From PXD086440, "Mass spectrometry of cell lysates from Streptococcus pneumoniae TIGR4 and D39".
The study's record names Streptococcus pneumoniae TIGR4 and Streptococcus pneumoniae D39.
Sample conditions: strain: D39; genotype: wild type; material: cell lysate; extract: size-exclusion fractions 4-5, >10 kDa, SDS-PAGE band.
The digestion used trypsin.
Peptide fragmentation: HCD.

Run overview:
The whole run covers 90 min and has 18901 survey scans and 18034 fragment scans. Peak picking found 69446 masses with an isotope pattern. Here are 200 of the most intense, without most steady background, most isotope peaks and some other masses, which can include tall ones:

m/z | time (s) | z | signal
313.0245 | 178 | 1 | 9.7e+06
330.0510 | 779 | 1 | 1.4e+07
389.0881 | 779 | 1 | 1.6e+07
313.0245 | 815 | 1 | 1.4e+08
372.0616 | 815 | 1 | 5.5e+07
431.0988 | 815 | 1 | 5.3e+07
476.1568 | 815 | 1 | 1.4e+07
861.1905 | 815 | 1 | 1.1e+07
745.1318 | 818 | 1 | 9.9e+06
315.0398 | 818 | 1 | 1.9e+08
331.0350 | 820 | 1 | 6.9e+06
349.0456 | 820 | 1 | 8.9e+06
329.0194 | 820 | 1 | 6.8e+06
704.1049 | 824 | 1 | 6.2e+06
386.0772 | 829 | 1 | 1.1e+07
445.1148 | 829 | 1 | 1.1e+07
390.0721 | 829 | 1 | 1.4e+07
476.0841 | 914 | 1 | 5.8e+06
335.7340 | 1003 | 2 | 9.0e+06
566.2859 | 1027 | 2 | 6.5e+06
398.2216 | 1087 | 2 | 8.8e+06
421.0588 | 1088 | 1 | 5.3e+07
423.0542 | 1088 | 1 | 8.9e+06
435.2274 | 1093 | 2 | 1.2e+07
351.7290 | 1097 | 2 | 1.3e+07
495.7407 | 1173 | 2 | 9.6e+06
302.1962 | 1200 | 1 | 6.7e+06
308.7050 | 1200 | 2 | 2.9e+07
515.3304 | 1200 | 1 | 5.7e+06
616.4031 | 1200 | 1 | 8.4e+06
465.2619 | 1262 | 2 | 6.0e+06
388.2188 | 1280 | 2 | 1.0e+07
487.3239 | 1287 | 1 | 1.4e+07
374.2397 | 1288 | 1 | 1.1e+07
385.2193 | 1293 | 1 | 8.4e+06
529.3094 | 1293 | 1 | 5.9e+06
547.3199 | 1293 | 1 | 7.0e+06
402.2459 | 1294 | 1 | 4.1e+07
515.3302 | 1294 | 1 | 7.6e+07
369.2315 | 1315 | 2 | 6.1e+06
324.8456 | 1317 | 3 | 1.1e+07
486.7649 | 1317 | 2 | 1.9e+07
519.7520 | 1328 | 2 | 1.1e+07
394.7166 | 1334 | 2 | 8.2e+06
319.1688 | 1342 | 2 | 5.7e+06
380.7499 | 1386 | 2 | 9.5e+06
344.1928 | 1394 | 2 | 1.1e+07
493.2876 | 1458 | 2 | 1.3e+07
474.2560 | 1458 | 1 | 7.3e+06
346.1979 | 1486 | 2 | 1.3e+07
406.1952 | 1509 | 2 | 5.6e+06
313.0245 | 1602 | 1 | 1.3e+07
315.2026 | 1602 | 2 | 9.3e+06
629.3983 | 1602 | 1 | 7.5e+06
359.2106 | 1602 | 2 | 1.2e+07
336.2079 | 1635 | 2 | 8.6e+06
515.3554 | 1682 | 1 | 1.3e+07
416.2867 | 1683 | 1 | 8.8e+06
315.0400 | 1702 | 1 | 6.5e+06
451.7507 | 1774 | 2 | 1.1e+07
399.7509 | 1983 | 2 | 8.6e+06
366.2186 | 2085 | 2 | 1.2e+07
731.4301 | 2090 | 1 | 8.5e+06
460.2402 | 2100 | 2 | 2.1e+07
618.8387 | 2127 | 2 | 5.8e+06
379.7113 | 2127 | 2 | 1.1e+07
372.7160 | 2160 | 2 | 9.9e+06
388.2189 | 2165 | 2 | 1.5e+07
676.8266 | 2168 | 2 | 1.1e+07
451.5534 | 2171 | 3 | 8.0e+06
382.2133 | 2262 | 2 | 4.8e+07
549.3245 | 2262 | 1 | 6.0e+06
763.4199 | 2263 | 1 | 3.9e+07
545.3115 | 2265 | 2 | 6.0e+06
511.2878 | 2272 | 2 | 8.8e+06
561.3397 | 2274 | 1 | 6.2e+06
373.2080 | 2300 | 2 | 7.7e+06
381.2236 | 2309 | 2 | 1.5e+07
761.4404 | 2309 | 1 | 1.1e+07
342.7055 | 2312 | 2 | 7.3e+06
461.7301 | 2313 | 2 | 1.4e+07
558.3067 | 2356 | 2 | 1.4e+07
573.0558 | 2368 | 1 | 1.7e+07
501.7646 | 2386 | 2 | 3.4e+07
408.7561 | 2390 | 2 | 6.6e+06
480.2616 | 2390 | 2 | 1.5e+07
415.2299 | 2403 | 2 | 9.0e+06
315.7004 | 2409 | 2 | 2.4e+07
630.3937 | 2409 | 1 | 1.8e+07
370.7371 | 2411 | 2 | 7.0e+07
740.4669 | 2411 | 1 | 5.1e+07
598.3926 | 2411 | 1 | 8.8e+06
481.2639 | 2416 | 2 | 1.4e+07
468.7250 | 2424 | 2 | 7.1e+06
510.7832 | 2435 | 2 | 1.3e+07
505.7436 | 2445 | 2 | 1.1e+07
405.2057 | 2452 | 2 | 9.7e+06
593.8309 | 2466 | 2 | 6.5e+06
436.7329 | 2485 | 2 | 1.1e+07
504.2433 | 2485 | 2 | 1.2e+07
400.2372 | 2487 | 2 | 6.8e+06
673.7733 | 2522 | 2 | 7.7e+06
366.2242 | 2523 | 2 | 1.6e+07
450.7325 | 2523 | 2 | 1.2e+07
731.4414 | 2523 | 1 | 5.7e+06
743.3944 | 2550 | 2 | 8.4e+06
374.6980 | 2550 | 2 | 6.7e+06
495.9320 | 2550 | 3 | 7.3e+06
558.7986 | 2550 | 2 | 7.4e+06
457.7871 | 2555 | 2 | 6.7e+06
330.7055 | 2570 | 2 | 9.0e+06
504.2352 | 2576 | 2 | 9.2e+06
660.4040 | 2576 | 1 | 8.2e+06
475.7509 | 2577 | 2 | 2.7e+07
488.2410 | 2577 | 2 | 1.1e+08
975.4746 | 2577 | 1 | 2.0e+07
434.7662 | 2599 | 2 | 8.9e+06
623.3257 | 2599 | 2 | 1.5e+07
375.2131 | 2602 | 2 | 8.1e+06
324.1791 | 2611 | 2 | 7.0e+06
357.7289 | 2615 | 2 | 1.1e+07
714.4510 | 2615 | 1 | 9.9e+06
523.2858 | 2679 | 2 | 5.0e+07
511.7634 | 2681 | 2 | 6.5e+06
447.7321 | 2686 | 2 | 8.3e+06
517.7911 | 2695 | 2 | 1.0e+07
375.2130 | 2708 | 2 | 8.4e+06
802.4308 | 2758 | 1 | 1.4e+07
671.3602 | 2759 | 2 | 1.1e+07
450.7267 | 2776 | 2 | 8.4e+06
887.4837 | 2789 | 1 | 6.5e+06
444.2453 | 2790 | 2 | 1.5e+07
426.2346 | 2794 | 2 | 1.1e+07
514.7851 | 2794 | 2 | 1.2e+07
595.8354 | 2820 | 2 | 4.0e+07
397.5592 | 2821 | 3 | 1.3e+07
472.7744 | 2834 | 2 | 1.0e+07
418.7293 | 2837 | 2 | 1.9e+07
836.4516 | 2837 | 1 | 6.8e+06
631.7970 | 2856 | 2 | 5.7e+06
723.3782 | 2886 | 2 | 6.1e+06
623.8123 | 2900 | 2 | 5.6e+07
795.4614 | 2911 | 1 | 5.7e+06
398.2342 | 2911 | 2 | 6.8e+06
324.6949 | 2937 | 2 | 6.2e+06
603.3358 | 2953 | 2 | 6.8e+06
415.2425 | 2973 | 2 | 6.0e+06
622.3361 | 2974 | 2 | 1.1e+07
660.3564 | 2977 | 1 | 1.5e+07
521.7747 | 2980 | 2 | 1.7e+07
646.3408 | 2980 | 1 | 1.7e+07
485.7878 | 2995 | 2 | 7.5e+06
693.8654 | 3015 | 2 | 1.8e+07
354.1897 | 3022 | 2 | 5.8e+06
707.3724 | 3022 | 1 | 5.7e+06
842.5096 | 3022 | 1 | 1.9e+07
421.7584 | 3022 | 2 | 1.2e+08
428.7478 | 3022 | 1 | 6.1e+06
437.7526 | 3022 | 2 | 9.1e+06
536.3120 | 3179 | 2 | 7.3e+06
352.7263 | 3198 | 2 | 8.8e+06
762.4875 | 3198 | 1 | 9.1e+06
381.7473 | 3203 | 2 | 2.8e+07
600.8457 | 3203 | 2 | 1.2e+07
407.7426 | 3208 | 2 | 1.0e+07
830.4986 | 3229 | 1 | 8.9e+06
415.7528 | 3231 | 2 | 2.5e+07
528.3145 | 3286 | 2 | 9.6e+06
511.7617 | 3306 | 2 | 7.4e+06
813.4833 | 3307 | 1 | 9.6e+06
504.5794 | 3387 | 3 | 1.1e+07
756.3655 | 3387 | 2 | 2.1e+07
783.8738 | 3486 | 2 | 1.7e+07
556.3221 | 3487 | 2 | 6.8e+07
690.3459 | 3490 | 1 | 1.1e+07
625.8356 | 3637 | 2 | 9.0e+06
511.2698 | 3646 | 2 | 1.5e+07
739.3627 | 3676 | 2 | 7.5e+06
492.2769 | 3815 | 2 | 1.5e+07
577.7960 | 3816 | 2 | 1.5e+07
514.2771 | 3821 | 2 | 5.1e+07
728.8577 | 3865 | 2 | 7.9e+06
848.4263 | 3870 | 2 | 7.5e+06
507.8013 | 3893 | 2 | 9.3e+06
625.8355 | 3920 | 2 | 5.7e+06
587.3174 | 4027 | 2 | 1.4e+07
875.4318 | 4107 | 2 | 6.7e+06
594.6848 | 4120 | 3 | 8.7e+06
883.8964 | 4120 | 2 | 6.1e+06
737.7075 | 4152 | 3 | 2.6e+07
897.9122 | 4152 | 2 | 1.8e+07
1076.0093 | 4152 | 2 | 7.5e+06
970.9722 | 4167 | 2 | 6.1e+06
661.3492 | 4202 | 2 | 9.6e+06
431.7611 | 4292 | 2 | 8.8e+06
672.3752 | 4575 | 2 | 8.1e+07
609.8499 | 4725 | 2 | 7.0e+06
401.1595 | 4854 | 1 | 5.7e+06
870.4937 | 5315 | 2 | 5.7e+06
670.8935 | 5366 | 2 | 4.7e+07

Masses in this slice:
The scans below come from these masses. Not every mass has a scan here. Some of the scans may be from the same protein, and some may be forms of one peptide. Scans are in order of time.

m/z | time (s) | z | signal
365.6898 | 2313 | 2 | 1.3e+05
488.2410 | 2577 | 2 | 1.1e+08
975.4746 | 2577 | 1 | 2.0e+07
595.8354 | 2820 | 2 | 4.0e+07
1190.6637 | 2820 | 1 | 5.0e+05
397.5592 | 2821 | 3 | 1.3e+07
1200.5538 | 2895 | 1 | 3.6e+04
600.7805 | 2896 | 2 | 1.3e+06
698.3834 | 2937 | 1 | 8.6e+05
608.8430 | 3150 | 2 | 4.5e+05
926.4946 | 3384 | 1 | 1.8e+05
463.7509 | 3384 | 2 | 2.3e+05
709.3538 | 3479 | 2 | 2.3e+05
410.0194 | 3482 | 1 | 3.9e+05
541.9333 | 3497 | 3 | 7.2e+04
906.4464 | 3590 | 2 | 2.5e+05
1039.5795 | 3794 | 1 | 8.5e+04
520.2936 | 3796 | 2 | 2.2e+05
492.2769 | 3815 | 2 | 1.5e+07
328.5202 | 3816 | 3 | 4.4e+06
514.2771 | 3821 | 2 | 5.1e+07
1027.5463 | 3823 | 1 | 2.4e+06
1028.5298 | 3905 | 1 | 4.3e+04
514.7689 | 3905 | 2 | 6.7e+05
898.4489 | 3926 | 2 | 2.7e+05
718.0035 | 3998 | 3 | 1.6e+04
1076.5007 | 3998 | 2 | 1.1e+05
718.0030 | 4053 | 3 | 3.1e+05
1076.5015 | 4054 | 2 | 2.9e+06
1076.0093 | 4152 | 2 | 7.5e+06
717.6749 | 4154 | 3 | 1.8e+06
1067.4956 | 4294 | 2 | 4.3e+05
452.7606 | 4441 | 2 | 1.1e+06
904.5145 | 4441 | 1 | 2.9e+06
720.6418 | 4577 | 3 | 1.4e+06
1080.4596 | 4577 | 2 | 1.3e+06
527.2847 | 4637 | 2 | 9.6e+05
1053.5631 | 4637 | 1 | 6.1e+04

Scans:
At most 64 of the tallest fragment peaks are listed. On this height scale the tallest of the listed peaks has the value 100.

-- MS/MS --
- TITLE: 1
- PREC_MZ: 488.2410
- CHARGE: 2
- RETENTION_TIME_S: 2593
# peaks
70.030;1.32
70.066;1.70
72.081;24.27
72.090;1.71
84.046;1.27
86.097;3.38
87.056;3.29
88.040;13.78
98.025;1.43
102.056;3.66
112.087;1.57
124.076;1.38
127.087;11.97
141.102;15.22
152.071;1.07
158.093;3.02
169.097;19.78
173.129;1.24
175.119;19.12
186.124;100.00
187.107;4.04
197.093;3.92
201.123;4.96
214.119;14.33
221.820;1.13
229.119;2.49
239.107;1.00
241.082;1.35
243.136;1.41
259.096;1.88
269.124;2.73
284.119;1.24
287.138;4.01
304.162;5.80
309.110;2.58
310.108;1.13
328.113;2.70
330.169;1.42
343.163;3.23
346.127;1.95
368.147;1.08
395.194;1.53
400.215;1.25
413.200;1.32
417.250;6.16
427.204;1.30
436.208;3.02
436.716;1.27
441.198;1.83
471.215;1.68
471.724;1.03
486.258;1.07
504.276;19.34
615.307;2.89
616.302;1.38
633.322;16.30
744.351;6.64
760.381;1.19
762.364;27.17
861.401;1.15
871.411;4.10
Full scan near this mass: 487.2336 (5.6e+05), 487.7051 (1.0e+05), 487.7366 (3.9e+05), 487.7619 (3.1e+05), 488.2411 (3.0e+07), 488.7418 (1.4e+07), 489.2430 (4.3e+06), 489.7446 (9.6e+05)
Peak labels:
m/z 72.081: imm. V
m/z 84.046: imm. E-H2O
m/z 86.097: imm. L/I
m/z 87.056: a1
m/z 102.056: imm. E
m/z 112.087: imm. R-NH3
m/z 158.093: y1-NH3
m/z 173.129: int(SL-CO)
m/z 175.119: y1
m/z 186.124: a2
m/z 197.093: b2-NH3
m/z 201.123: int(SL)
m/z 214.119: b2
m/z 229.119: int(VE)
m/z 243.136: int(LE)
m/z 287.138: y2-NH3
m/z 304.162: y2
m/z 328.113: int(EES-H2O)
m/z 330.169: int(ESL)
m/z 343.163: b3
m/z 346.127: int(EES)
m/z 400.215: y3-NH3
m/z 417.250: y3
m/z 504.276: y4
m/z 615.307: y5-H2O
m/z 616.302: y5-NH3
m/z 633.322: y5
m/z 744.351: y6-H2O
m/z 762.364: y6
Plausible peptides:
1. NVEESLER 99%
From: Non-heme iron-containing ferritin (SPD_1402, A0A0H2ZMB7)

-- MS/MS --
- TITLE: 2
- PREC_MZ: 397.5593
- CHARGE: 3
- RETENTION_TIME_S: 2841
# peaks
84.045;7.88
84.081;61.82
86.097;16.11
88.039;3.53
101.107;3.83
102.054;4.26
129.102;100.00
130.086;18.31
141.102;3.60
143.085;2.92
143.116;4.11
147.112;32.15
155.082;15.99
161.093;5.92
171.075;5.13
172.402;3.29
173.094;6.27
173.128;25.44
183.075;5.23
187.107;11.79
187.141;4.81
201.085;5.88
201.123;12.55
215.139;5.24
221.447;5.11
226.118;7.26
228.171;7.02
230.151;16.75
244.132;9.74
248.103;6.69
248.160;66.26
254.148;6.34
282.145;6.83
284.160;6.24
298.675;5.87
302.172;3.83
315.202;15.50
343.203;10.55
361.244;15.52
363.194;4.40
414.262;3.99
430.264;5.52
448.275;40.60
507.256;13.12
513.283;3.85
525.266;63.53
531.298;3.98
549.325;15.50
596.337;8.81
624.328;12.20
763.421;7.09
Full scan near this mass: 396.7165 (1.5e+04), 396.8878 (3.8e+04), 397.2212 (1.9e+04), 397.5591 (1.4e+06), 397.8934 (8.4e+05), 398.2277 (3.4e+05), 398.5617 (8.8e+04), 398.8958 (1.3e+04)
Peak labels:
m/z 84.045: imm. E-H2O
m/z 84.081: imm. K-NH3
m/z 86.097: imm. L/I
m/z 88.039: imm. D
m/z 101.107: imm. K
m/z 102.054: a1
m/z 129.102: y1-H2O
m/z 130.086: y1-NH3
m/z 147.112: y1
m/z 173.094: a2
m/z 173.128: int(VT-CO)
m/z 183.075: b2-H2O
m/z 201.085: b2
m/z 201.123: int(VT)
m/z 215.139: int(LT)
m/z 228.171: int(VK)
m/z 230.151: y2-H2O
m/z 248.160: y2
m/z 282.145: b3-H2O
m/z 284.160: int(TSL-H2O)
m/z 302.172: int(TSL)
m/z 361.244: y3
m/z 363.194: b7-H2O 2+
m/z 430.264: y4-H2O
m/z 448.275: y4
m/z 525.266: b5-H2O
m/z 549.325: y5
m/z 624.328: b6-H2O
m/z 763.421: y7
Plausible peptides:
1. EAVKDVTSLTK 99%
From: Non-heme iron-containing ferritin (SPD_1402, A0A0H2ZMB7)

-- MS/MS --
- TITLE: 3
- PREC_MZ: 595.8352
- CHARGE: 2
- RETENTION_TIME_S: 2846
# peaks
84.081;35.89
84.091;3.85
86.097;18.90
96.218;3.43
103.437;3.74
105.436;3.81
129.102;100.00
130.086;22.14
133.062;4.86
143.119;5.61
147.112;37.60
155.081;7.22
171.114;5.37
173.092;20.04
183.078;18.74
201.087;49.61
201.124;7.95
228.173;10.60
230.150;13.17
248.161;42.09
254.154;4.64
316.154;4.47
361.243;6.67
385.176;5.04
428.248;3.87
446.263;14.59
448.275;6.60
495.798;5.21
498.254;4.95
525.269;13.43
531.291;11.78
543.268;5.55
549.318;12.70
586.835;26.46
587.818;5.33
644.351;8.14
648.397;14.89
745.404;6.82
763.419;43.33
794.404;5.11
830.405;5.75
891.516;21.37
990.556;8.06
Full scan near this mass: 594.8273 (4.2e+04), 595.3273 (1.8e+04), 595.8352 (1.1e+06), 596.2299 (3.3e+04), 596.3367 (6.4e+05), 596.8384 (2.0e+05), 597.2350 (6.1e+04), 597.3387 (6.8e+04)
Same neutral mass as scan 2, at another charge and at about the same time. Shared peaks include scan 2's b2, y1, y2, y3, y4, y5 and y7.
Peak labels:
m/z 84.081: imm. K-NH3
m/z 86.097: imm. L/I
m/z 129.102: y1-H2O
m/z 130.086: y1-NH3
m/z 143.119: int(AV-CO)
m/z 147.112: y1
m/z 171.114: int(AV)
m/z 173.092: a2
m/z 183.078: b2-H2O
m/z 201.087: b2
m/z 201.124: int(VT)
m/z 230.150: y2-H2O
m/z 248.161: y2
m/z 361.243: y3
m/z 428.248: b4
m/z 446.263: y8 2+
m/z 448.275: y4
m/z 495.798: y9 2+
m/z 525.269: b5-H2O
m/z 543.268: b5
m/z 549.318: y5
m/z 586.835: prec-H2O 2+
m/z 648.397: y6
m/z 745.404: y7-H2O
m/z 763.419: y7
m/z 891.516: y8
Plausible peptides:
1. EAVKDVTSLTK 99%
From: Non-heme iron-containing ferritin (SPD_1402, A0A0H2ZMB7)

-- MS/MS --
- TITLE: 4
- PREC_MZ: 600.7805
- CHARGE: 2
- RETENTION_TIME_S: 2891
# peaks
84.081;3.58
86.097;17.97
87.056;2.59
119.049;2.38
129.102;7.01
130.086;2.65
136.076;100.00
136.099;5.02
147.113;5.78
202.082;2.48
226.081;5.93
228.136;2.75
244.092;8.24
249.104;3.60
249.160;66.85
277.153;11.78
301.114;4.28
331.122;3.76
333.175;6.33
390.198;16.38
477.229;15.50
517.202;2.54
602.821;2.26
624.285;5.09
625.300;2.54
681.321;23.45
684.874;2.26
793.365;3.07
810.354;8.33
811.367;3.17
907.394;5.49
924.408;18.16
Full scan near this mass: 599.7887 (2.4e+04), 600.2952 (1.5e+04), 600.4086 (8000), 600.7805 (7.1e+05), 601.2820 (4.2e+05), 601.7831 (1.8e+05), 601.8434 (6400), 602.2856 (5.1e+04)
Peak labels:
m/z 84.081: imm. K-NH3
m/z 86.097: imm. L/I
m/z 87.056: imm. N
m/z 129.102: y1-H2O
m/z 130.086: y1-NH3
m/z 136.076: imm. Y
m/z 147.113: y1
m/z 202.082: int(SGG)
m/z 226.081: int(NE-H2O)
m/z 244.092: int(NE)
m/z 249.160: a2
m/z 277.153: b2
m/z 301.114: int(NEG)
m/z 331.122: int(SGGE)
m/z 333.175: y3
m/z 390.198: y4
m/z 477.229: y5
m/z 681.321: y7
m/z 793.365: b7-H2O
m/z 810.354: y8
m/z 811.367: b7
m/z 907.394: b9-H2O
m/z 924.408: y9
Plausible peptides:
1. YLNEGFSGGEK 99%
From: FeS assembly ATPase SufC (sufC, A0A0H2ZRV3)

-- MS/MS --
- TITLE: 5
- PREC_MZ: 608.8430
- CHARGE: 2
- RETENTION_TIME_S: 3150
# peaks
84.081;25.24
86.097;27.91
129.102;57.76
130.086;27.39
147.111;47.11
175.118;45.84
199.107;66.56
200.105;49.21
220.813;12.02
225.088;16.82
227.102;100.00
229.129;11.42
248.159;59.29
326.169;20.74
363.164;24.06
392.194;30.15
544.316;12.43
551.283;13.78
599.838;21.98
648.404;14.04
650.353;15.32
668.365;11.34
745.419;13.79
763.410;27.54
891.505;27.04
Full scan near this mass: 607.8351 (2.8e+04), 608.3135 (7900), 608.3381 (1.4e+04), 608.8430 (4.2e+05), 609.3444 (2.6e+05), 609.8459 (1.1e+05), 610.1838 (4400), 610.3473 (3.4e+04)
Against scan 2, this peptide measures about 26.02 Da heavier. Recurring here: that scan's y1, y2 and y7. Shifted by that mass: that scan's b2 to 227.102.
Peak labels:
m/z 84.081: imm. K-NH3
m/z 86.097: imm. L/I
m/z 129.102: y1-H2O
m/z 130.086: y1-NH3
m/z 147.111: y1
m/z 199.107: a2
m/z 227.102: b2
m/z 248.159: y2
m/z 326.169: b3
m/z 551.283: b5-H2O
m/z 599.838: prec-H2O 2+
m/z 648.404: y6
m/z 650.353: b6-H2O
m/z 668.365: b6
m/z 745.419: y7-H2O
m/z 763.410: y7
m/z 891.505: y8
Plausible peptides:
1. (+26.02)-EAVKDVTSLTK 80%
2. anything else 20%
From: Non-heme iron-containing ferritin (SPD_1402, A0A0H2ZMB7), if the peptide is right

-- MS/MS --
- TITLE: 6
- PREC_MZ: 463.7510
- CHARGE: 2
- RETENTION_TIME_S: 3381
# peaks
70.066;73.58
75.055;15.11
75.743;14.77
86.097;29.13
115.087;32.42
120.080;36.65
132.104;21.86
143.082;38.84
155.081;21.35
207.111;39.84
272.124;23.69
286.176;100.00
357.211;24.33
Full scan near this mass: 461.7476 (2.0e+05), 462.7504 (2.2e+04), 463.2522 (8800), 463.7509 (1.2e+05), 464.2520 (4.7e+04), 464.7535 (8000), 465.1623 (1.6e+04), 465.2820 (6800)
Peak labels:
m/z 70.066: imm. P
m/z 86.097: imm. L/I
m/z 115.087: a2
m/z 132.104: y1
m/z 143.082: b2
m/z 155.081: int(PG)
m/z 272.124: b3
m/z 286.176: y3
m/z 357.211: y4
Plausible peptides:
1. AAELGQAPGL 99%
From: Non-heme iron-containing ferritin (SPD_1402, A0A0H2ZMB7)

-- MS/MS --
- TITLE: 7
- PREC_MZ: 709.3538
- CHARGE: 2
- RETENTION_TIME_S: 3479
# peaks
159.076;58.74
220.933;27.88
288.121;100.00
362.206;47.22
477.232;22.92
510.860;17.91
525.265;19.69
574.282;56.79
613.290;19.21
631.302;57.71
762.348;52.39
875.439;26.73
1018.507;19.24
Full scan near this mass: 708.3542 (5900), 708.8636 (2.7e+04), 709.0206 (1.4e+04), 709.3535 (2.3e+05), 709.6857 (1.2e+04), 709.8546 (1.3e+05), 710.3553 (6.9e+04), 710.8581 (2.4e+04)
Peak labels:
m/z 159.076: b2
m/z 288.121: b3
m/z 362.206: y4
m/z 477.232: y5
m/z 525.265: b6-H2O
m/z 574.282: y6
m/z 613.290: y7-H2O
m/z 631.302: y7
m/z 762.348: y8
m/z 875.439: y9
Plausible peptides:
1. TGEIAAIMGPN(+0.98)GTGK 98%
From: FeS assembly ATPase SufC (sufC, A0A0H2ZRV3)

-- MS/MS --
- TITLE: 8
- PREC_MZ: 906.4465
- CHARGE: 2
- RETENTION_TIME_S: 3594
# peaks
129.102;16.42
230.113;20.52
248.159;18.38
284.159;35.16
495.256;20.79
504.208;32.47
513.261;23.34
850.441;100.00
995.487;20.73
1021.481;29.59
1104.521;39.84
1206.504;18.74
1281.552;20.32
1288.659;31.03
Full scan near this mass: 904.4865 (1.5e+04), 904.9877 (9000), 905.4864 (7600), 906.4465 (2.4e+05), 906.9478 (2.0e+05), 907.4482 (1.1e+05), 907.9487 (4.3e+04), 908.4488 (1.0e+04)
Peak labels:
m/z 129.102: y1-H2O
m/z 230.113: int(SAA)
m/z 248.159: y2
m/z 284.159: b3-H2O
m/z 504.208: int(PNYE)
m/z 513.261: b6-H2O
m/z 850.441: y7
m/z 1021.481: y9
m/z 1288.659: y12-CH4SO
Plausible peptides:
1. STLSAAIM(+15.99)GNPNYEVTK 60%
2. anything else 40%
From: FeS assembly ATPase SufC (sufC, A0A0H2ZRV3), if the peptide is right

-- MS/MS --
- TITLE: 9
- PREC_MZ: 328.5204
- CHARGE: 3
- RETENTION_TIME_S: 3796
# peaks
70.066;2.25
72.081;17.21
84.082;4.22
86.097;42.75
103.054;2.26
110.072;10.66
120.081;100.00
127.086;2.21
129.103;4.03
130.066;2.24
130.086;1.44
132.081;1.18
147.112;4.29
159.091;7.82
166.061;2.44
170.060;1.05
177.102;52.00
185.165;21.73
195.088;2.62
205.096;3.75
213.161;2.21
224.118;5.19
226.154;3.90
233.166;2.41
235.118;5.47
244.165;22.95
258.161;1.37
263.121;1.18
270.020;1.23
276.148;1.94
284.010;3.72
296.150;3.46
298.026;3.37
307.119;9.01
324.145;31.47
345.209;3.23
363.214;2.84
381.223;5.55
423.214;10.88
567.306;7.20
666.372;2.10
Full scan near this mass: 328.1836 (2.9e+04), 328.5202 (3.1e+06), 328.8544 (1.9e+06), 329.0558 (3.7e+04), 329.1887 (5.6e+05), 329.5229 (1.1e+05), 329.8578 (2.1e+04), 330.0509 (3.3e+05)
Peak labels:
m/z 70.066: imm. P
m/z 72.081: imm. V
m/z 84.082: imm. K-NH3
m/z 86.097: imm. L/I
m/z 110.072: imm. H
m/z 120.081: imm. F
m/z 129.103: y1-H2O
m/z 130.086: y1-NH3
m/z 147.112: y1
m/z 159.091: imm. W
m/z 177.102: a2
m/z 185.165: int(LV-CO)
m/z 205.096: b2
m/z 213.161: int(LV)
m/z 226.154: y2-H2O
m/z 235.118: int(HP)
m/z 244.165: y2
m/z 296.150: int(WH-CO)
m/z 324.145: int(WH)
m/z 363.214: y3-H2O
m/z 381.223: y3
m/z 423.214: int(VWH)
m/z 567.306: y4
m/z 666.372: y5
Plausible peptides:
1. GFLVWHPK 99%
From: Non-heme iron-containing ferritin (SPD_1402, A0A0H2ZMB7)

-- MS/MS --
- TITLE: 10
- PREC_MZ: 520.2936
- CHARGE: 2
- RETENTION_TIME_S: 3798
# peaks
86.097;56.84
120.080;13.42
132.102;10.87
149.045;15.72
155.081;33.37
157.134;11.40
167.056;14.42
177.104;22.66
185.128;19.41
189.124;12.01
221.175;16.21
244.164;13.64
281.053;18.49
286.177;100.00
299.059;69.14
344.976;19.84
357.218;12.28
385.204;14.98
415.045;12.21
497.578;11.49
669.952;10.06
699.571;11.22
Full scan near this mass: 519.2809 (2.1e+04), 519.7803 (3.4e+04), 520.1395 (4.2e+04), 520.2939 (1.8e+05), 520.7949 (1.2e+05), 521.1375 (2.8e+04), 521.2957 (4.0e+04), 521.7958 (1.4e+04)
Relative to scan 6, the neutral mass is about 113.09 Da heavier. The peaks in common include that scan's y1, y3 and y4. Shifted by that mass: scan 6's b3 to 385.204 (b4 here).
Peak labels:
m/z 86.097: imm. L/I
m/z 132.102: y1
m/z 155.081: int(PG)
m/z 157.134: a2
m/z 185.128: b2
m/z 189.124: y2
m/z 286.177: y3
m/z 357.218: y4
m/z 385.204: b4
Plausible peptides:
1. LAAELGQAPGL 99%
From: Non-heme iron-containing ferritin (SPD_1402, A0A0H2ZMB7)

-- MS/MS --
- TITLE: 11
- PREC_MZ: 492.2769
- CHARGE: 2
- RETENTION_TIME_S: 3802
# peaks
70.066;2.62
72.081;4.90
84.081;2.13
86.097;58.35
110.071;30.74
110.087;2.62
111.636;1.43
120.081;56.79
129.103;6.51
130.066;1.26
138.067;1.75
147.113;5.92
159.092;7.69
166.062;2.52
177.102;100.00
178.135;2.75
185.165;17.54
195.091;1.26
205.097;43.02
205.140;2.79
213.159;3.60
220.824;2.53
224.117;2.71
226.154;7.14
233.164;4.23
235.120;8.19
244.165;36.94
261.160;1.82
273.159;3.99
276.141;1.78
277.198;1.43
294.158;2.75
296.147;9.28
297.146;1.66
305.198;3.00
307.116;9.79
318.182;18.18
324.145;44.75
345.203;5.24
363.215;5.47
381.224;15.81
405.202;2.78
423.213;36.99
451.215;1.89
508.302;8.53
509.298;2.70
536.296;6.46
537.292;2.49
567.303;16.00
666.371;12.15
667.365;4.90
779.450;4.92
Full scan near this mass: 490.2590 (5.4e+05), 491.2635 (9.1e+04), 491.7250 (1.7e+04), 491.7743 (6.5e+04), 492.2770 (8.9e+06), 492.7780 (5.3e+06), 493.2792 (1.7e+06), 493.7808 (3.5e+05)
Same neutral mass as scan 9, in a different charge state and at about the same time. Shared peaks include that scan's b2, y1, y2, y3, y4 and y5.
Peak labels:
m/z 70.066: imm. P
m/z 72.081: imm. V
m/z 84.081: imm. K-NH3
m/z 86.097: imm. L/I
m/z 110.071: imm. H
m/z 120.081: imm. F
m/z 129.103: y1-H2O
m/z 147.113: y1
m/z 159.092: imm. W
m/z 177.102: a2
m/z 185.165: int(LV-CO)
m/z 205.097: b2
m/z 213.159: int(LV)
m/z 226.154: y2-H2O
m/z 233.164: int(FL-CO)
m/z 235.120: int(HP)
m/z 244.165: y2
m/z 261.160: int(FL)
m/z 318.182: b3
m/z 324.145: int(WH)
m/z 363.215: y3-H2O
m/z 381.224: y3
m/z 423.213: int(VWH)
m/z 536.296: int(LVWH)
m/z 567.303: y4
m/z 666.371: y5
m/z 779.450: y6
Plausible peptides:
1. GFLVWHPK 99%
From: Non-heme iron-containing ferritin (SPD_1402, A0A0H2ZMB7)

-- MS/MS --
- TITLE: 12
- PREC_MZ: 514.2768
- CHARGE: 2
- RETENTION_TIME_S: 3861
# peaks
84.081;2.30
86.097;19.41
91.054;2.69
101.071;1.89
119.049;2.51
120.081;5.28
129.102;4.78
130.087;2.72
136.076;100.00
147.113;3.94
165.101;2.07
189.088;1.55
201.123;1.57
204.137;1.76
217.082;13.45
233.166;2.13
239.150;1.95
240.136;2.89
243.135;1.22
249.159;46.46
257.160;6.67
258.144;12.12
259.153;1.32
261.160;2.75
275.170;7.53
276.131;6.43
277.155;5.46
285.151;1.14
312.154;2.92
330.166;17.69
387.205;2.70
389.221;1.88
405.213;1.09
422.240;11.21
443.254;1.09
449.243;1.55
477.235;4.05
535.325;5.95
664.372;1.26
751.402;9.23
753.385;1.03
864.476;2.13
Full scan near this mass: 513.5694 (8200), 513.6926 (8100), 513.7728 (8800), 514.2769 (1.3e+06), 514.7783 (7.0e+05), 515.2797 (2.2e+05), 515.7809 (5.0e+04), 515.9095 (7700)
Peak labels:
m/z 84.081: imm. K-NH3
m/z 86.097: imm. L/I
m/z 101.071: imm. Q
m/z 120.081: imm. F
m/z 129.102: y1-H2O
m/z 130.087: y1-NH3
m/z 136.076: imm. Y
m/z 147.113: y1
m/z 189.088: int(SE-CO)
m/z 201.123: int(LS)
m/z 217.082: int(SE)
m/z 233.166: int(LF-CO)
m/z 243.135: int(EL)
m/z 249.159: a2
m/z 257.160: y2-H2O
m/z 258.144: y2-NH3
m/z 261.160: int(LF)
m/z 275.170: y2
m/z 277.155: b2
m/z 312.154: int(LSE-H2O)
m/z 330.166: int(LSE)
m/z 389.221: int(LFQ)
m/z 405.213: y3-NH3
m/z 422.240: y3
m/z 443.254: int(LSEL)
m/z 477.235: int(SELF)
m/z 535.325: y4
m/z 664.372: y5
m/z 751.402: y6
m/z 753.385: b6
m/z 864.476: y7
Plausible peptides:
1. YLSELFQK 99%
From: Non-heme iron-containing ferritin (SPD_1402, A0A0H2ZMB7)

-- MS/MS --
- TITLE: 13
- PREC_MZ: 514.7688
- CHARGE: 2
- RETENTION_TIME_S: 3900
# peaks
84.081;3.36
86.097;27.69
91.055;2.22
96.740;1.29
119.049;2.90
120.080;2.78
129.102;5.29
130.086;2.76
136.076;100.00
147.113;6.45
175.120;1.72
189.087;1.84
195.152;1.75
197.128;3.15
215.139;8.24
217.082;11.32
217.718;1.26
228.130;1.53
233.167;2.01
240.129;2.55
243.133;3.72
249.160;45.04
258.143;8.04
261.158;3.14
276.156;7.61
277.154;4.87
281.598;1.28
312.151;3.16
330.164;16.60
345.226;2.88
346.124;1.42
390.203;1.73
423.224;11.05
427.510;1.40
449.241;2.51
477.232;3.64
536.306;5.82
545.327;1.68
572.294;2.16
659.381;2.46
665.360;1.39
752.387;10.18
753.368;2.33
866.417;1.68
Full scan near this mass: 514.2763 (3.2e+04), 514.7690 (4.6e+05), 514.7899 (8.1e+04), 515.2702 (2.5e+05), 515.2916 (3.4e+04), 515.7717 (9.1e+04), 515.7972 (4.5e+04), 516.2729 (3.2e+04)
Relative to scan 12, the neutral mass is about 0.98 Da heavier. Shared peaks include that scan's b2, b6 and y1. Moved by the same mass: that scan's y2 to 276.156, y3 to 423.224, y4 to 536.306, y5 to 665.360, y6 to 752.387.
Peak labels:
m/z 84.081: imm. K-NH3
m/z 86.097: imm. L/I
m/z 120.080: imm. F
m/z 129.102: y1-H2O
m/z 130.086: y1-NH3
m/z 136.076: imm. Y
m/z 147.113: y1
m/z 189.087: int(SE-CO)
m/z 215.139: int(EL-CO)
m/z 217.082: int(SE)
m/z 233.167: int(LF-CO)
m/z 243.133: int(EL)
m/z 249.160: a2
m/z 258.143: y2-H2O
m/z 261.158: int(LF)
m/z 276.156: y2
m/z 277.154: b2
m/z 330.164: int(LSE)
m/z 390.203: int(ELF)
m/z 423.224: y3
m/z 477.232: int(SELF)
m/z 536.306: y4
m/z 665.360: y5
m/z 752.387: y6
m/z 753.368: b6
Plausible peptides:
1. YLSELFQ(+0.98)K 99%
From: Non-heme iron-containing ferritin (SPD_1402, A0A0H2ZMB7)

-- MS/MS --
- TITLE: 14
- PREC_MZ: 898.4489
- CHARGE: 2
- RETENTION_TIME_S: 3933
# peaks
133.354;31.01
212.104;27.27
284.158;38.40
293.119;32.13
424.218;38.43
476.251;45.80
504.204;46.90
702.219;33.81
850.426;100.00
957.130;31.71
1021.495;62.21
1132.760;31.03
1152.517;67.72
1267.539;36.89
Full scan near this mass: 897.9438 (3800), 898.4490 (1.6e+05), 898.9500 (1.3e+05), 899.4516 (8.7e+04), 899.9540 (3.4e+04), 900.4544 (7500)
Peak labels:
m/z 212.104: int(NP)
m/z 284.158: b3-H2O
m/z 850.426: y7
m/z 1021.495: y9
m/z 1152.517: y10
Plausible peptides:
1. STLSAAIMGNPNYEVTK 60%
2. anything else 40%
From: FeS assembly ATPase SufC (sufC, A0A0H2ZRV3), if the peptide is right

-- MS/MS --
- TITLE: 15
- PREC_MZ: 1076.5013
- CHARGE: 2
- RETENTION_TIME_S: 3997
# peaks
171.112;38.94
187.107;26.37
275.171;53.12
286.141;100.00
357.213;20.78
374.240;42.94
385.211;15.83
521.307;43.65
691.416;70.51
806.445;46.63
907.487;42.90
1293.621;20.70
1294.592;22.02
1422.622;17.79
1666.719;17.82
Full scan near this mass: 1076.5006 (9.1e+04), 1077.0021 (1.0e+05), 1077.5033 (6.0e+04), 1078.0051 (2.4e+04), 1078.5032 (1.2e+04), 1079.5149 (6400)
Peak labels:
m/z 171.112: b2
m/z 275.171: y3
m/z 286.141: b3
m/z 357.213: y4-NH3
m/z 374.240: y4
m/z 385.211: b4
m/z 521.307: y5
m/z 691.416: y7
m/z 806.445: y8
m/z 907.487: y9
m/z 1293.621: y13
m/z 1666.719: y16
Plausible peptides:
1. GLDVTDEEGDDVTN(+0.98)GIFVGAK 99%
From: Non-heme iron-containing ferritin (SPD_1402, A0A0H2ZMB7)

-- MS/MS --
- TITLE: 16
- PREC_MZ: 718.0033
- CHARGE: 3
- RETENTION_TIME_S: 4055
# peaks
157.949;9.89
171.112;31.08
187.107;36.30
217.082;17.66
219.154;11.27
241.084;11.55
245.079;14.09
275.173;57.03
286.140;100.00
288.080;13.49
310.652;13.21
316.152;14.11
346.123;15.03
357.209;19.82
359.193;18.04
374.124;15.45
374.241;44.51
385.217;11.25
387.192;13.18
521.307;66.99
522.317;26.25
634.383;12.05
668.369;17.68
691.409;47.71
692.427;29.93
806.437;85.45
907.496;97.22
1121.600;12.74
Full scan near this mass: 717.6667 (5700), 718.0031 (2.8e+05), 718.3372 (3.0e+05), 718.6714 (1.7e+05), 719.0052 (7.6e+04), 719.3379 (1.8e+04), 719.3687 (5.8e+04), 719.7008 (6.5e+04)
The same neutral mass as scan 15, at another charge. The peaks in common include that scan's b2, b3, y3, y4, y5, y7, y8 and y9.
Peak labels:
m/z 171.112: b2
m/z 217.082: int(TD)
m/z 245.079: int(DE)
m/z 275.173: y3
m/z 286.140: b3
m/z 288.080: int(GDD)
m/z 316.152: int(DVT)
m/z 346.123: int(TDE)
m/z 357.209: y4-NH3
m/z 374.241: y4
m/z 521.307: y5
m/z 634.383: y6
m/z 691.409: y7
m/z 806.437: y8
m/z 907.496: y9
m/z 1121.600: y11
Plausible peptides:
1. GLDVTDEEGDDVTN(+0.98)GIFVGAK 99%
From: Non-heme iron-containing ferritin (SPD_1402, A0A0H2ZMB7)

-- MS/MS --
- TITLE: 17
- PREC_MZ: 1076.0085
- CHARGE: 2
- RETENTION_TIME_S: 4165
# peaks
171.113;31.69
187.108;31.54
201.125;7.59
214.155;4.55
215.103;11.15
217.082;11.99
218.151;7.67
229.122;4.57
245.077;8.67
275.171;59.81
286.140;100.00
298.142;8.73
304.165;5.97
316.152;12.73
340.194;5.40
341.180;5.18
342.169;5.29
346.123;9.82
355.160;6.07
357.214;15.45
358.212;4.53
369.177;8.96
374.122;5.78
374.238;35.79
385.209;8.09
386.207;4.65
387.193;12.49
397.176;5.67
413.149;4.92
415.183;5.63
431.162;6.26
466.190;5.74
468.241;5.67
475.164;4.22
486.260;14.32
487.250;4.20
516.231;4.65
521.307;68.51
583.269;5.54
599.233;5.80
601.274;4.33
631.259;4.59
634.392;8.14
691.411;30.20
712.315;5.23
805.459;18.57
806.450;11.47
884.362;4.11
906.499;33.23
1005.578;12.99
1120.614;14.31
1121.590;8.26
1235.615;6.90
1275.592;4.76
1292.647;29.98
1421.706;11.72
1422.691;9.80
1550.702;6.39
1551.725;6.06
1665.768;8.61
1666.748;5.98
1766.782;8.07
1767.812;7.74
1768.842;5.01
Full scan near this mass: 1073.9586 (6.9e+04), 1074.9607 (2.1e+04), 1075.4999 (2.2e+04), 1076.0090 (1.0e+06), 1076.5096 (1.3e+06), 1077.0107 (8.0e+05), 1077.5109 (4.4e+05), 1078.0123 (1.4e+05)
Against scan 15, the neutral mass is about 0.99 Da lighter. Recurring here: that scan's b2, b3, b4, y3, y4, y5 and y7. Shifted by that mass: that scan's y8 to 805.459, y9 to 906.499, y13 to 1292.647, y16 to 1665.768.
Peak labels:
m/z 171.113: b2
m/z 187.108: int(DV-CO)
m/z 201.125: y2-NH3
m/z 215.103: int(DV)
m/z 217.082: int(TD)
m/z 218.151: y2
m/z 245.077: int(DE)
m/z 275.171: y3
m/z 286.140: b3
m/z 304.165: int(FVG)
m/z 316.152: int(DVT)
m/z 346.123: int(TDE)
m/z 357.214: y4-NH3
m/z 374.238: y4
m/z 385.209: b4
m/z 468.241: b5-H2O
m/z 475.164: int(TDEE)
m/z 486.260: b5
m/z 521.307: y5
m/z 583.269: b6-H2O
m/z 601.274: b6
m/z 634.392: y6
m/z 691.411: y7
m/z 712.315: b7-H2O
m/z 805.459: y8
m/z 906.499: y9
m/z 1005.578: y10
m/z 1120.614: y11
m/z 1235.615: y12
m/z 1292.647: y13
m/z 1421.706: y14
m/z 1665.768: y16
m/z 1766.782: y17
Plausible peptides:
1. GLDVTDEEGDDVTNGIFVGAK 99%
From: Non-heme iron-containing ferritin (SPD_1402, A0A0H2ZMB7)

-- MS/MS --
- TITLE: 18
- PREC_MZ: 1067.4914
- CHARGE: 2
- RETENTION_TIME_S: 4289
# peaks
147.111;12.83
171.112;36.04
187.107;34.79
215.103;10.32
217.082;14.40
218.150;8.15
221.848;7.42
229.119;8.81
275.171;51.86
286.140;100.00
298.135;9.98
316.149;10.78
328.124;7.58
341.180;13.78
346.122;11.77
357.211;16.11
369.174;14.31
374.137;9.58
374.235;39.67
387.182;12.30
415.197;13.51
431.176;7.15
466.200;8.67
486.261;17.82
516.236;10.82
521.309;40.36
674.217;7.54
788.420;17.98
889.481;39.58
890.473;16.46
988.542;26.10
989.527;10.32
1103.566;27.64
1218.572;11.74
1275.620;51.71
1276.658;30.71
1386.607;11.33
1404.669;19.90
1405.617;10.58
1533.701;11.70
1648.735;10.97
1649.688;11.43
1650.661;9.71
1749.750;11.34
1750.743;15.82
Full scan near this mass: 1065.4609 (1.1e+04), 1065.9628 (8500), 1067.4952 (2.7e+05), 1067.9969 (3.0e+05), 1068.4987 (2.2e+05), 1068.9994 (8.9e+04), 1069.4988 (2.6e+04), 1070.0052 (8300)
Relative to scan 17, the neutral mass is about 17.03 Da lighter. Recurring here: that scan's b2, b3, b5, y2, y3, y4 and y5. Moved by the same mass: that scan's y8 to 788.420, y9 to 889.481, y10 to 988.542, y11 to 1103.566, y13 to 1275.620.
Peak labels:
m/z 147.111: y1
m/z 171.112: b2
m/z 187.107: int(DV-CO)
m/z 215.103: int(DV)
m/z 217.082: int(TD)
m/z 218.150: y2
m/z 229.119: int(LD)
m/z 275.171: y3
m/z 286.140: b3
m/z 316.149: int(DVT)
m/z 346.122: int(TDE)
m/z 357.211: y4-NH3
m/z 369.174: int(TN(-17.03)GI)
m/z 374.235: y4
m/z 415.197: int(N(-17.03)GIF)
m/z 431.176: int(DVTD)
m/z 486.261: b5
m/z 521.309: y5
m/z 788.420: y8
m/z 889.481: y9
m/z 988.542: y10
m/z 1103.566: y11
m/z 1275.620: y13
m/z 1404.669: y14
m/z 1533.701: y15
m/z 1648.735: y16
m/z 1749.750: y17
m/z 1750.743: y17 13C
Plausible peptides:
1. GLDVTDEEGDDVTN(-17.03)GIFVGAK 70%
2. anything else 30%
From: Non-heme iron-containing ferritin (SPD_1402, A0A0H2ZMB7), if the peptide is right

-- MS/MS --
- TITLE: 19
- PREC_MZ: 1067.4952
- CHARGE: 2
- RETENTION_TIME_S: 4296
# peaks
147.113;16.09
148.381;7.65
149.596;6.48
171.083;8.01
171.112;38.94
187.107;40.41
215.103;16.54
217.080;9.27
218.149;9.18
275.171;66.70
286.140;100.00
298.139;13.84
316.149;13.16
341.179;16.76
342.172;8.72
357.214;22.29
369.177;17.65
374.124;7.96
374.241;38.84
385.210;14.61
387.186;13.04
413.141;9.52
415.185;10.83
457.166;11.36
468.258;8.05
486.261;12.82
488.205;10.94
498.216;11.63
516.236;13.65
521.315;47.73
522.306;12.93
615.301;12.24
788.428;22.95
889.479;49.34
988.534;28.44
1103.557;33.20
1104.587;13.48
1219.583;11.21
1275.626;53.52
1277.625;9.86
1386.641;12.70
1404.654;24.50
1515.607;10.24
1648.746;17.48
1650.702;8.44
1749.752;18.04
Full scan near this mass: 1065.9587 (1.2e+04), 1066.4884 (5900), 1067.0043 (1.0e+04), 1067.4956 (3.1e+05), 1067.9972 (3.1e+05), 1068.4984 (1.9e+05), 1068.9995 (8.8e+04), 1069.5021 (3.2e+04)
Relative to scan 17, this peptide measures about 17.03 Da lighter. Recurring here: scan 17's b2, b3, b4, b5, y2, y3, y4 and y5. Moved by the same mass: that scan's y8 to 788.428, y9 to 889.479, y10 to 988.534, y13 to 1275.626, y14 to 1404.654.
Peak labels:
m/z 147.113: y1
m/z 171.112: b2
m/z 187.107: int(DV-CO)
m/z 215.103: int(DV)
m/z 217.080: int(TD)
m/z 218.149: y2
m/z 275.171: y3
m/z 286.140: b3
m/z 298.139: int(VTN(-17.03))
m/z 316.149: int(DVT)
m/z 357.214: y4-NH3
m/z 369.177: int(TN(-17.03)GI)
m/z 374.241: y4
m/z 385.210: b4
m/z 486.261: b5
m/z 521.315: y5
m/z 788.428: y8
m/z 889.479: y9
m/z 988.534: y10
m/z 1103.557: y11
m/z 1275.626: y13
m/z 1386.641: y14-H2O
m/z 1404.654: y14
m/z 1648.746: y16
m/z 1749.752: y17
Plausible peptides:
1. GLDVTDEEGDDVTN(-17.03)GIFVGAK 70%
2. anything else 30%
From: Non-heme iron-containing ferritin (SPD_1402, A0A0H2ZMB7), if the peptide is right

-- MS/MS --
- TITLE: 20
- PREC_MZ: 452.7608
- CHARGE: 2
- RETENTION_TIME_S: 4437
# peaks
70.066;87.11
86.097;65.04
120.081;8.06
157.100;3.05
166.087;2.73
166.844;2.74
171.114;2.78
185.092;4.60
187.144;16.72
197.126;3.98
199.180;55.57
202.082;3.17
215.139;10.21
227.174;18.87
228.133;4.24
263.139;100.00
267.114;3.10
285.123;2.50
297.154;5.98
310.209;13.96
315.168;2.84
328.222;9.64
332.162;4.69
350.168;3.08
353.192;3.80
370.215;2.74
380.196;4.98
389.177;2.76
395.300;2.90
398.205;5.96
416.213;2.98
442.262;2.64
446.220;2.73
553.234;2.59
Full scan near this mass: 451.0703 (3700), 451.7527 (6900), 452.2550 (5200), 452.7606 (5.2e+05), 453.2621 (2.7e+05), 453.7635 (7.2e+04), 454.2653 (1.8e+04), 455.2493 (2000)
Peak labels:
m/z 70.066: imm. P
m/z 86.097: imm. L/I
m/z 120.081: imm. F
m/z 166.087: y1
m/z 171.114: int(LG)
m/z 185.092: int(SP)
m/z 187.144: int(IT-CO)
m/z 197.126: int(IT-H2O)
m/z 199.180: a2
m/z 202.082: int(GGS)
m/z 215.139: int(IT)
m/z 227.174: b2
m/z 228.133: int(LGG)
m/z 263.139: y2
m/z 310.209: b3-H2O
m/z 328.222: b3
m/z 332.162: y3-H2O
m/z 350.168: y3
m/z 389.177: y4-H2O
Plausible peptides:
1. LITLGGSPF 98%
From: Non-heme iron-containing ferritin (SPD_1402, A0A0H2ZMB7)

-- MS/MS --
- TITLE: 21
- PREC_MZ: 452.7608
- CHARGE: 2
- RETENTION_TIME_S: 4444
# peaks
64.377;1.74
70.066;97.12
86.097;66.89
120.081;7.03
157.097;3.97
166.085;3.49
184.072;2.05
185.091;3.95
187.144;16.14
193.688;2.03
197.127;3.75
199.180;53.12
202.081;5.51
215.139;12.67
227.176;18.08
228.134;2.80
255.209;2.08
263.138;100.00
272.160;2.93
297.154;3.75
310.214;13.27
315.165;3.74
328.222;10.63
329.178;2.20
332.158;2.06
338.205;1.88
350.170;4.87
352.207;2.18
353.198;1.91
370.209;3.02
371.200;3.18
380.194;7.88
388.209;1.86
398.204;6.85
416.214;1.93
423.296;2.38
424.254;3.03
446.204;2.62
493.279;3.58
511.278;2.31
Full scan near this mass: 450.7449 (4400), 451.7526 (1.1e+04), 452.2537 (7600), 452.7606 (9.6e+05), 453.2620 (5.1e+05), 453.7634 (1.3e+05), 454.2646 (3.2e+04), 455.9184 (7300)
The same precursor as scan 20 and at about the same time. The peaks in common include that scan's b2, b3, y1, y2 and y3.
Peak labels:
m/z 70.066: imm. P
m/z 86.097: imm. L/I
m/z 120.081: imm. F
m/z 157.097: int(SP-CO)
m/z 166.085: y1
m/z 184.072: int(GGS-H2O)
m/z 185.091: int(SP)
m/z 187.144: int(IT-CO)
m/z 197.127: int(IT-H2O)
m/z 199.180: a2
m/z 202.081: int(GGS)
m/z 215.139: int(IT)
m/z 227.176: b2
m/z 228.134: int(LGG)
m/z 263.138: y2
m/z 272.160: int(TLG)
m/z 310.214: b3-H2O
m/z 315.165: int(LGGS)
m/z 328.222: b3
m/z 329.178: int(TLGG)
m/z 332.158: y3-H2O
m/z 350.170: y3
m/z 423.296: b4-H2O
m/z 446.204: y5-H2O
Plausible peptides:
1. LITLGGSPF 98%
From: Non-heme iron-containing ferritin (SPD_1402, A0A0H2ZMB7)

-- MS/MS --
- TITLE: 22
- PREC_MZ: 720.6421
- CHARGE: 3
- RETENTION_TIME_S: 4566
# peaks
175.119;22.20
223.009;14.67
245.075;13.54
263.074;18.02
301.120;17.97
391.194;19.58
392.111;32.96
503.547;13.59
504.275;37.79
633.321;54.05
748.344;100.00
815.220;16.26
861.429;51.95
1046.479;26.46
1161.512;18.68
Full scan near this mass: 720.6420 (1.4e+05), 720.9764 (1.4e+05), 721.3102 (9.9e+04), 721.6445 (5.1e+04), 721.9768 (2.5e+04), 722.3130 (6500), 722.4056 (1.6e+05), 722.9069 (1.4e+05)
Peak labels:
m/z 175.119: y1
m/z 245.075: int(DE)
m/z 263.074: b2
m/z 391.194: y3
m/z 392.111: b3
m/z 504.275: y4
m/z 633.321: y5
m/z 748.344: y6
m/z 861.429: y7
Plausible peptides:
1. M(+15.99)DEYMEALDGQLDEISER 90%
From: Non-heme iron-containing ferritin (SPD_1402, A0A0H2ZMB7)

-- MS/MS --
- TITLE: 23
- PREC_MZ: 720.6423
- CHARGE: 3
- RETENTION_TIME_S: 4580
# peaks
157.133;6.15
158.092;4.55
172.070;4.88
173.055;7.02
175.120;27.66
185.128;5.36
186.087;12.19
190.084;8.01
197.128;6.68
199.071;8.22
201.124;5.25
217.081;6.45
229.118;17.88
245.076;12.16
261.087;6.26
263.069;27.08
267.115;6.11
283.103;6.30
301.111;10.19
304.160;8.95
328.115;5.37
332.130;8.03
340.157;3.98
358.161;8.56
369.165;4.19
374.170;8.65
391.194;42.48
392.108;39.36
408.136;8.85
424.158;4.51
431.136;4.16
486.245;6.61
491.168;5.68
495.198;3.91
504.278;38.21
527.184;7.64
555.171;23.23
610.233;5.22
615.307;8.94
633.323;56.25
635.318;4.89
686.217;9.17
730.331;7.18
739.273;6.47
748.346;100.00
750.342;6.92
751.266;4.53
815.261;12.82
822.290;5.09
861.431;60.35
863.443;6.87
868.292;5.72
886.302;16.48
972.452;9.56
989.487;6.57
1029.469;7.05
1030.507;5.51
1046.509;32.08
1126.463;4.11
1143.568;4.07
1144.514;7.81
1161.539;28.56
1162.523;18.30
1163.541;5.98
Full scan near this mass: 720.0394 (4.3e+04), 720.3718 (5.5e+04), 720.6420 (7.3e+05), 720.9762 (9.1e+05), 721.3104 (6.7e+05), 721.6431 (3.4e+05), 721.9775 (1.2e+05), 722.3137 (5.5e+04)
The same precursor as scan 22 and at about the same time. Shared peaks include that scan's b2, b3, y1, y3, y4, y5, y6 and y7.
Peak labels:
m/z 157.133: int(AL-CO)
m/z 158.092: y1-NH3
m/z 173.055: int(DG)
m/z 175.120: y1
m/z 185.128: int(AL)
m/z 186.087: int(GQ)
m/z 199.071: b2-CH4SO
m/z 201.124: int(IS)
m/z 217.081: int(SE)
m/z 229.118: int(LD)
m/z 245.076: int(DE)
m/z 263.069: b2
m/z 304.160: y2
m/z 328.115: b3-CH4SO
m/z 332.130: int(MEA)
m/z 358.161: int(LDE)
m/z 374.170: y3-NH3
m/z 391.194: y3
m/z 392.108: b3
m/z 486.245: y8-H2O 2+
m/z 504.278: y4
m/z 527.184: a4
m/z 555.171: b4
m/z 615.307: y5-H2O
m/z 633.323: y5
m/z 686.217: b5
m/z 730.331: y6-H2O
m/z 748.346: y6
m/z 815.261: b6
m/z 861.431: y7
m/z 868.292: b7-H2O
m/z 886.302: b7
m/z 972.452: y8-NH3
m/z 989.487: y8
m/z 1046.509: y9
m/z 1144.514: y10-NH3
m/z 1161.539: y10
Plausible peptides:
1. M(+15.99)DEYMEALDGQLDEISER 99%
From: Non-heme iron-containing ferritin (SPD_1402, A0A0H2ZMB7)

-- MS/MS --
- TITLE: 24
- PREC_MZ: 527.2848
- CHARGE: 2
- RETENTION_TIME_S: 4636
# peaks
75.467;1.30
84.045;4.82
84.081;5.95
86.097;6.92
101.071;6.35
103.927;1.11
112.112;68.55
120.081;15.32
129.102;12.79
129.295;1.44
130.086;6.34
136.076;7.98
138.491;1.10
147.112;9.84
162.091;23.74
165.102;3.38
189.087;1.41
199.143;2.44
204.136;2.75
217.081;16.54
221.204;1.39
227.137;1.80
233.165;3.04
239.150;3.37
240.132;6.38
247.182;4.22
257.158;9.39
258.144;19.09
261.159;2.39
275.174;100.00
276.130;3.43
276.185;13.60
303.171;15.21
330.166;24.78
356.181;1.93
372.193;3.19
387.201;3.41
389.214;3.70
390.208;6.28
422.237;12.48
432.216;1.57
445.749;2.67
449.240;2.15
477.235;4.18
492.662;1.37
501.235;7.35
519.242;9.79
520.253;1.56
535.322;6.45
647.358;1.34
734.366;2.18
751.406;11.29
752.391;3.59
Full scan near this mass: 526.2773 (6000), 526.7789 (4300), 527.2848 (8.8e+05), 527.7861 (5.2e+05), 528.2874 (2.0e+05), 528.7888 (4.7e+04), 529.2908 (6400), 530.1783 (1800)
Compared with scan 12, the neutral mass is about 26.02 Da heavier. Shared peaks include scan 12's y1, y2, y3, y4 and y6. Moved by the same mass: scan 12's b2 to 303.171.
Peak labels:
m/z 84.045: imm. E-H2O
m/z 84.081: imm. K-NH3
m/z 86.097: imm. L/I
m/z 101.071: imm. Q
m/z 120.081: imm. F
m/z 129.102: y1-H2O
m/z 130.086: y1-NH3
m/z 136.076: imm. Y
m/z 147.112: y1
m/z 162.091: a1
m/z 189.087: int(SE-CO)
m/z 217.081: int(SE)
m/z 233.165: int(LF-CO)
m/z 258.144: y2-NH3
m/z 261.159: int(LF)
m/z 275.174: y2
m/z 303.171: b2
m/z 330.166: int(LSE)
m/z 372.193: b3-H2O
m/z 390.208: b3
m/z 422.237: y3
m/z 477.235: int(SELF)
m/z 501.235: b4-H2O
m/z 519.242: b4
m/z 535.322: y4
m/z 734.366: y6-NH3
m/z 751.406: y6
Plausible peptides:
1. (+26.02)-YLSELFQK 90%
From: Non-heme iron-containing ferritin (SPD_1402, A0A0H2ZMB7)

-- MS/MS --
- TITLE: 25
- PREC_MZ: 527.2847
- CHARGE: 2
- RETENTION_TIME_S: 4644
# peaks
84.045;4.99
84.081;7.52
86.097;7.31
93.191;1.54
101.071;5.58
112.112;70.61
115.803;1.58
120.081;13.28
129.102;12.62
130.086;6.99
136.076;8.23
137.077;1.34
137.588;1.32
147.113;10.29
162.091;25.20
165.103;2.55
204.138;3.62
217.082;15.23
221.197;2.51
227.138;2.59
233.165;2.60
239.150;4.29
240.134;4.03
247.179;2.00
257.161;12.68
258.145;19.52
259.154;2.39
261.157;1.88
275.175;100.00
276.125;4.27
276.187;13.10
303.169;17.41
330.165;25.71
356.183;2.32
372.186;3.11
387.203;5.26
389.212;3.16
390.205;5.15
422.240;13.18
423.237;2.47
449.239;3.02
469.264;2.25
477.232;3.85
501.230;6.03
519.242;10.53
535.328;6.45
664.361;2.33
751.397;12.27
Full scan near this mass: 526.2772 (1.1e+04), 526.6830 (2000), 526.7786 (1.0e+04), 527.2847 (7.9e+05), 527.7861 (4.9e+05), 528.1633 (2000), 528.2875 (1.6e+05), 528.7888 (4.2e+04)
Same precursor as scan 24 and at about the same time. The peaks in common include scan 24's b2, b3, b4, y1, y2, y3, y4 and y6.
Peak labels:
m/z 84.045: imm. E-H2O
m/z 84.081: imm. K-NH3
m/z 86.097: imm. L/I
m/z 101.071: imm. Q
m/z 120.081: imm. F
m/z 129.102: y1-H2O
m/z 130.086: y1-NH3
m/z 136.076: imm. Y
m/z 147.113: y1
m/z 162.091: a1
m/z 217.082: int(SE)
m/z 257.161: y2-H2O
m/z 258.145: y2-NH3
m/z 275.175: y2
m/z 303.169: b2
m/z 330.165: int(LSE)
m/z 372.186: b3-H2O
m/z 390.205: b3
m/z 422.240: y3
m/z 477.232: int(SELF)
m/z 501.230: b4-H2O
m/z 519.242: b4
m/z 535.328: y4
m/z 664.361: y5
m/z 751.397: y6
Plausible peptides:
1. (+26.02)-YLSELFQK 90%
From: Non-heme iron-containing ferritin (SPD_1402, A0A0H2ZMB7)

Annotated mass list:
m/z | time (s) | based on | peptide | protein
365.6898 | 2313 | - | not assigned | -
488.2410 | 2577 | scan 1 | NVEESLER | Non-heme iron-containing ferritin (A0A0H2ZMB7)
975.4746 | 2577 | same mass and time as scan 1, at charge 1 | NVEESLER | Non-heme iron-containing ferritin (A0A0H2ZMB7)
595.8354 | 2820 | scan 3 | EAVKDVTSLTK | Non-heme iron-containing ferritin (A0A0H2ZMB7)
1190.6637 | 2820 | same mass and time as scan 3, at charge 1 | EAVKDVTSLTK | Non-heme iron-containing ferritin (A0A0H2ZMB7)
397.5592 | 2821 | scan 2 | EAVKDVTSLTK | Non-heme iron-containing ferritin (A0A0H2ZMB7)
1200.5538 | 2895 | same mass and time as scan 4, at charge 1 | YLNEGFSGGEK | sufC
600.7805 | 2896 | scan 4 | YLNEGFSGGEK | sufC
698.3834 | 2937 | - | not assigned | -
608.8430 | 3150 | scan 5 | (+26.02)-EAVKDVTSLTK (uncertain) | Non-heme iron-containing ferritin (A0A0H2ZMB7), if the peptide is right
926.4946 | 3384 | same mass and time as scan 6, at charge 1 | AAELGQAPGL | Non-heme iron-containing ferritin (A0A0H2ZMB7)
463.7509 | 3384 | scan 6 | AAELGQAPGL | Non-heme iron-containing ferritin (A0A0H2ZMB7)
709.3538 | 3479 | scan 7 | TGEIAAIMGPN(+0.98)GTGK | sufC
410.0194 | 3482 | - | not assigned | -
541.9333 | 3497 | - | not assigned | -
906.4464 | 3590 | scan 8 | STLSAAIM(+15.99)GNPNYEVTK (uncertain) | sufC, if the peptide is right
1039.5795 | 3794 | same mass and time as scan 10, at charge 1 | LAAELGQAPGL | Non-heme iron-containing ferritin (A0A0H2ZMB7)
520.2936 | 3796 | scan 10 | LAAELGQAPGL | Non-heme iron-containing ferritin (A0A0H2ZMB7)
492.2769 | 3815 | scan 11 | GFLVWHPK | Non-heme iron-containing ferritin (A0A0H2ZMB7)
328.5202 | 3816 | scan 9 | GFLVWHPK | Non-heme iron-containing ferritin (A0A0H2ZMB7)
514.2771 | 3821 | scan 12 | YLSELFQK | Non-heme iron-containing ferritin (A0A0H2ZMB7)
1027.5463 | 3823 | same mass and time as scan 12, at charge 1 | YLSELFQK | Non-heme iron-containing ferritin (A0A0H2ZMB7)
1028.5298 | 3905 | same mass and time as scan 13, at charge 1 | YLSELFQ(+0.98)K | Non-heme iron-containing ferritin (A0A0H2ZMB7)
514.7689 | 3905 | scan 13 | YLSELFQ(+0.98)K | Non-heme iron-containing ferritin (A0A0H2ZMB7)
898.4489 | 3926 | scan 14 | STLSAAIMGNPNYEVTK (uncertain) | sufC, if the peptide is right
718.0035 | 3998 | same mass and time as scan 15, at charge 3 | GLDVTDEEGDDVTN(+0.98)GIFVGAK | Non-heme iron-containing ferritin (A0A0H2ZMB7)
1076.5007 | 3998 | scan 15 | GLDVTDEEGDDVTN(+0.98)GIFVGAK | Non-heme iron-containing ferritin (A0A0H2ZMB7)
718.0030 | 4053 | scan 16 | GLDVTDEEGDDVTN(+0.98)GIFVGAK | Non-heme iron-containing ferritin (A0A0H2ZMB7)
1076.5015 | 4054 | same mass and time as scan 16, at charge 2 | GLDVTDEEGDDVTN(+0.98)GIFVGAK | Non-heme iron-containing ferritin (A0A0H2ZMB7)
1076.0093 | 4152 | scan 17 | GLDVTDEEGDDVTNGIFVGAK | Non-heme iron-containing ferritin (A0A0H2ZMB7)
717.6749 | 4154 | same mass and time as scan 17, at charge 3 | GLDVTDEEGDDVTNGIFVGAK | Non-heme iron-containing ferritin (A0A0H2ZMB7)
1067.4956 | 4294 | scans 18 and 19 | GLDVTDEEGDDVTN(-17.03)GIFVGAK (uncertain) | Non-heme iron-containing ferritin (A0A0H2ZMB7), if the peptide is right
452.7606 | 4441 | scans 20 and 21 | LITLGGSPF | Non-heme iron-containing ferritin (A0A0H2ZMB7)
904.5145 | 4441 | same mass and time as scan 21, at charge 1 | LITLGGSPF | Non-heme iron-containing ferritin (A0A0H2ZMB7)
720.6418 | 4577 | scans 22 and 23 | M(+15.99)DEYMEALDGQLDEISER | Non-heme iron-containing ferritin (A0A0H2ZMB7)
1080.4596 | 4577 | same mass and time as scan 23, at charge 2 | M(+15.99)DEYMEALDGQLDEISER | Non-heme iron-containing ferritin (A0A0H2ZMB7)
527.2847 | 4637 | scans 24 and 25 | (+26.02)-YLSELFQK | Non-heme iron-containing ferritin (A0A0H2ZMB7)
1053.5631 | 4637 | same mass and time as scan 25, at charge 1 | (+26.02)-YLSELFQK | Non-heme iron-containing ferritin (A0A0H2ZMB7)

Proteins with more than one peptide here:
- Scans 1, 2, 3, 6, 9, 10, 11, 12, 13, 15, 16, 17, 20, 21, 22, 23, 24 and 25: 9 peptides of Non-heme iron-containing ferritin (SPD_1402, A0A0H2ZMB7). These scans cover residues 7-17, 55-89, 110-117, 124-152 and 162-172 of its 172 residues. Scans 5, 18 and 19 may belong here too.
- Scans 4 and 7: 2 peptides of FeS assembly ATPase SufC (sufC, A0A0H2ZRV3). These scans cover residues 28-42 and 141-151 of its 256 residues. Scans 8 and 14 may belong here too.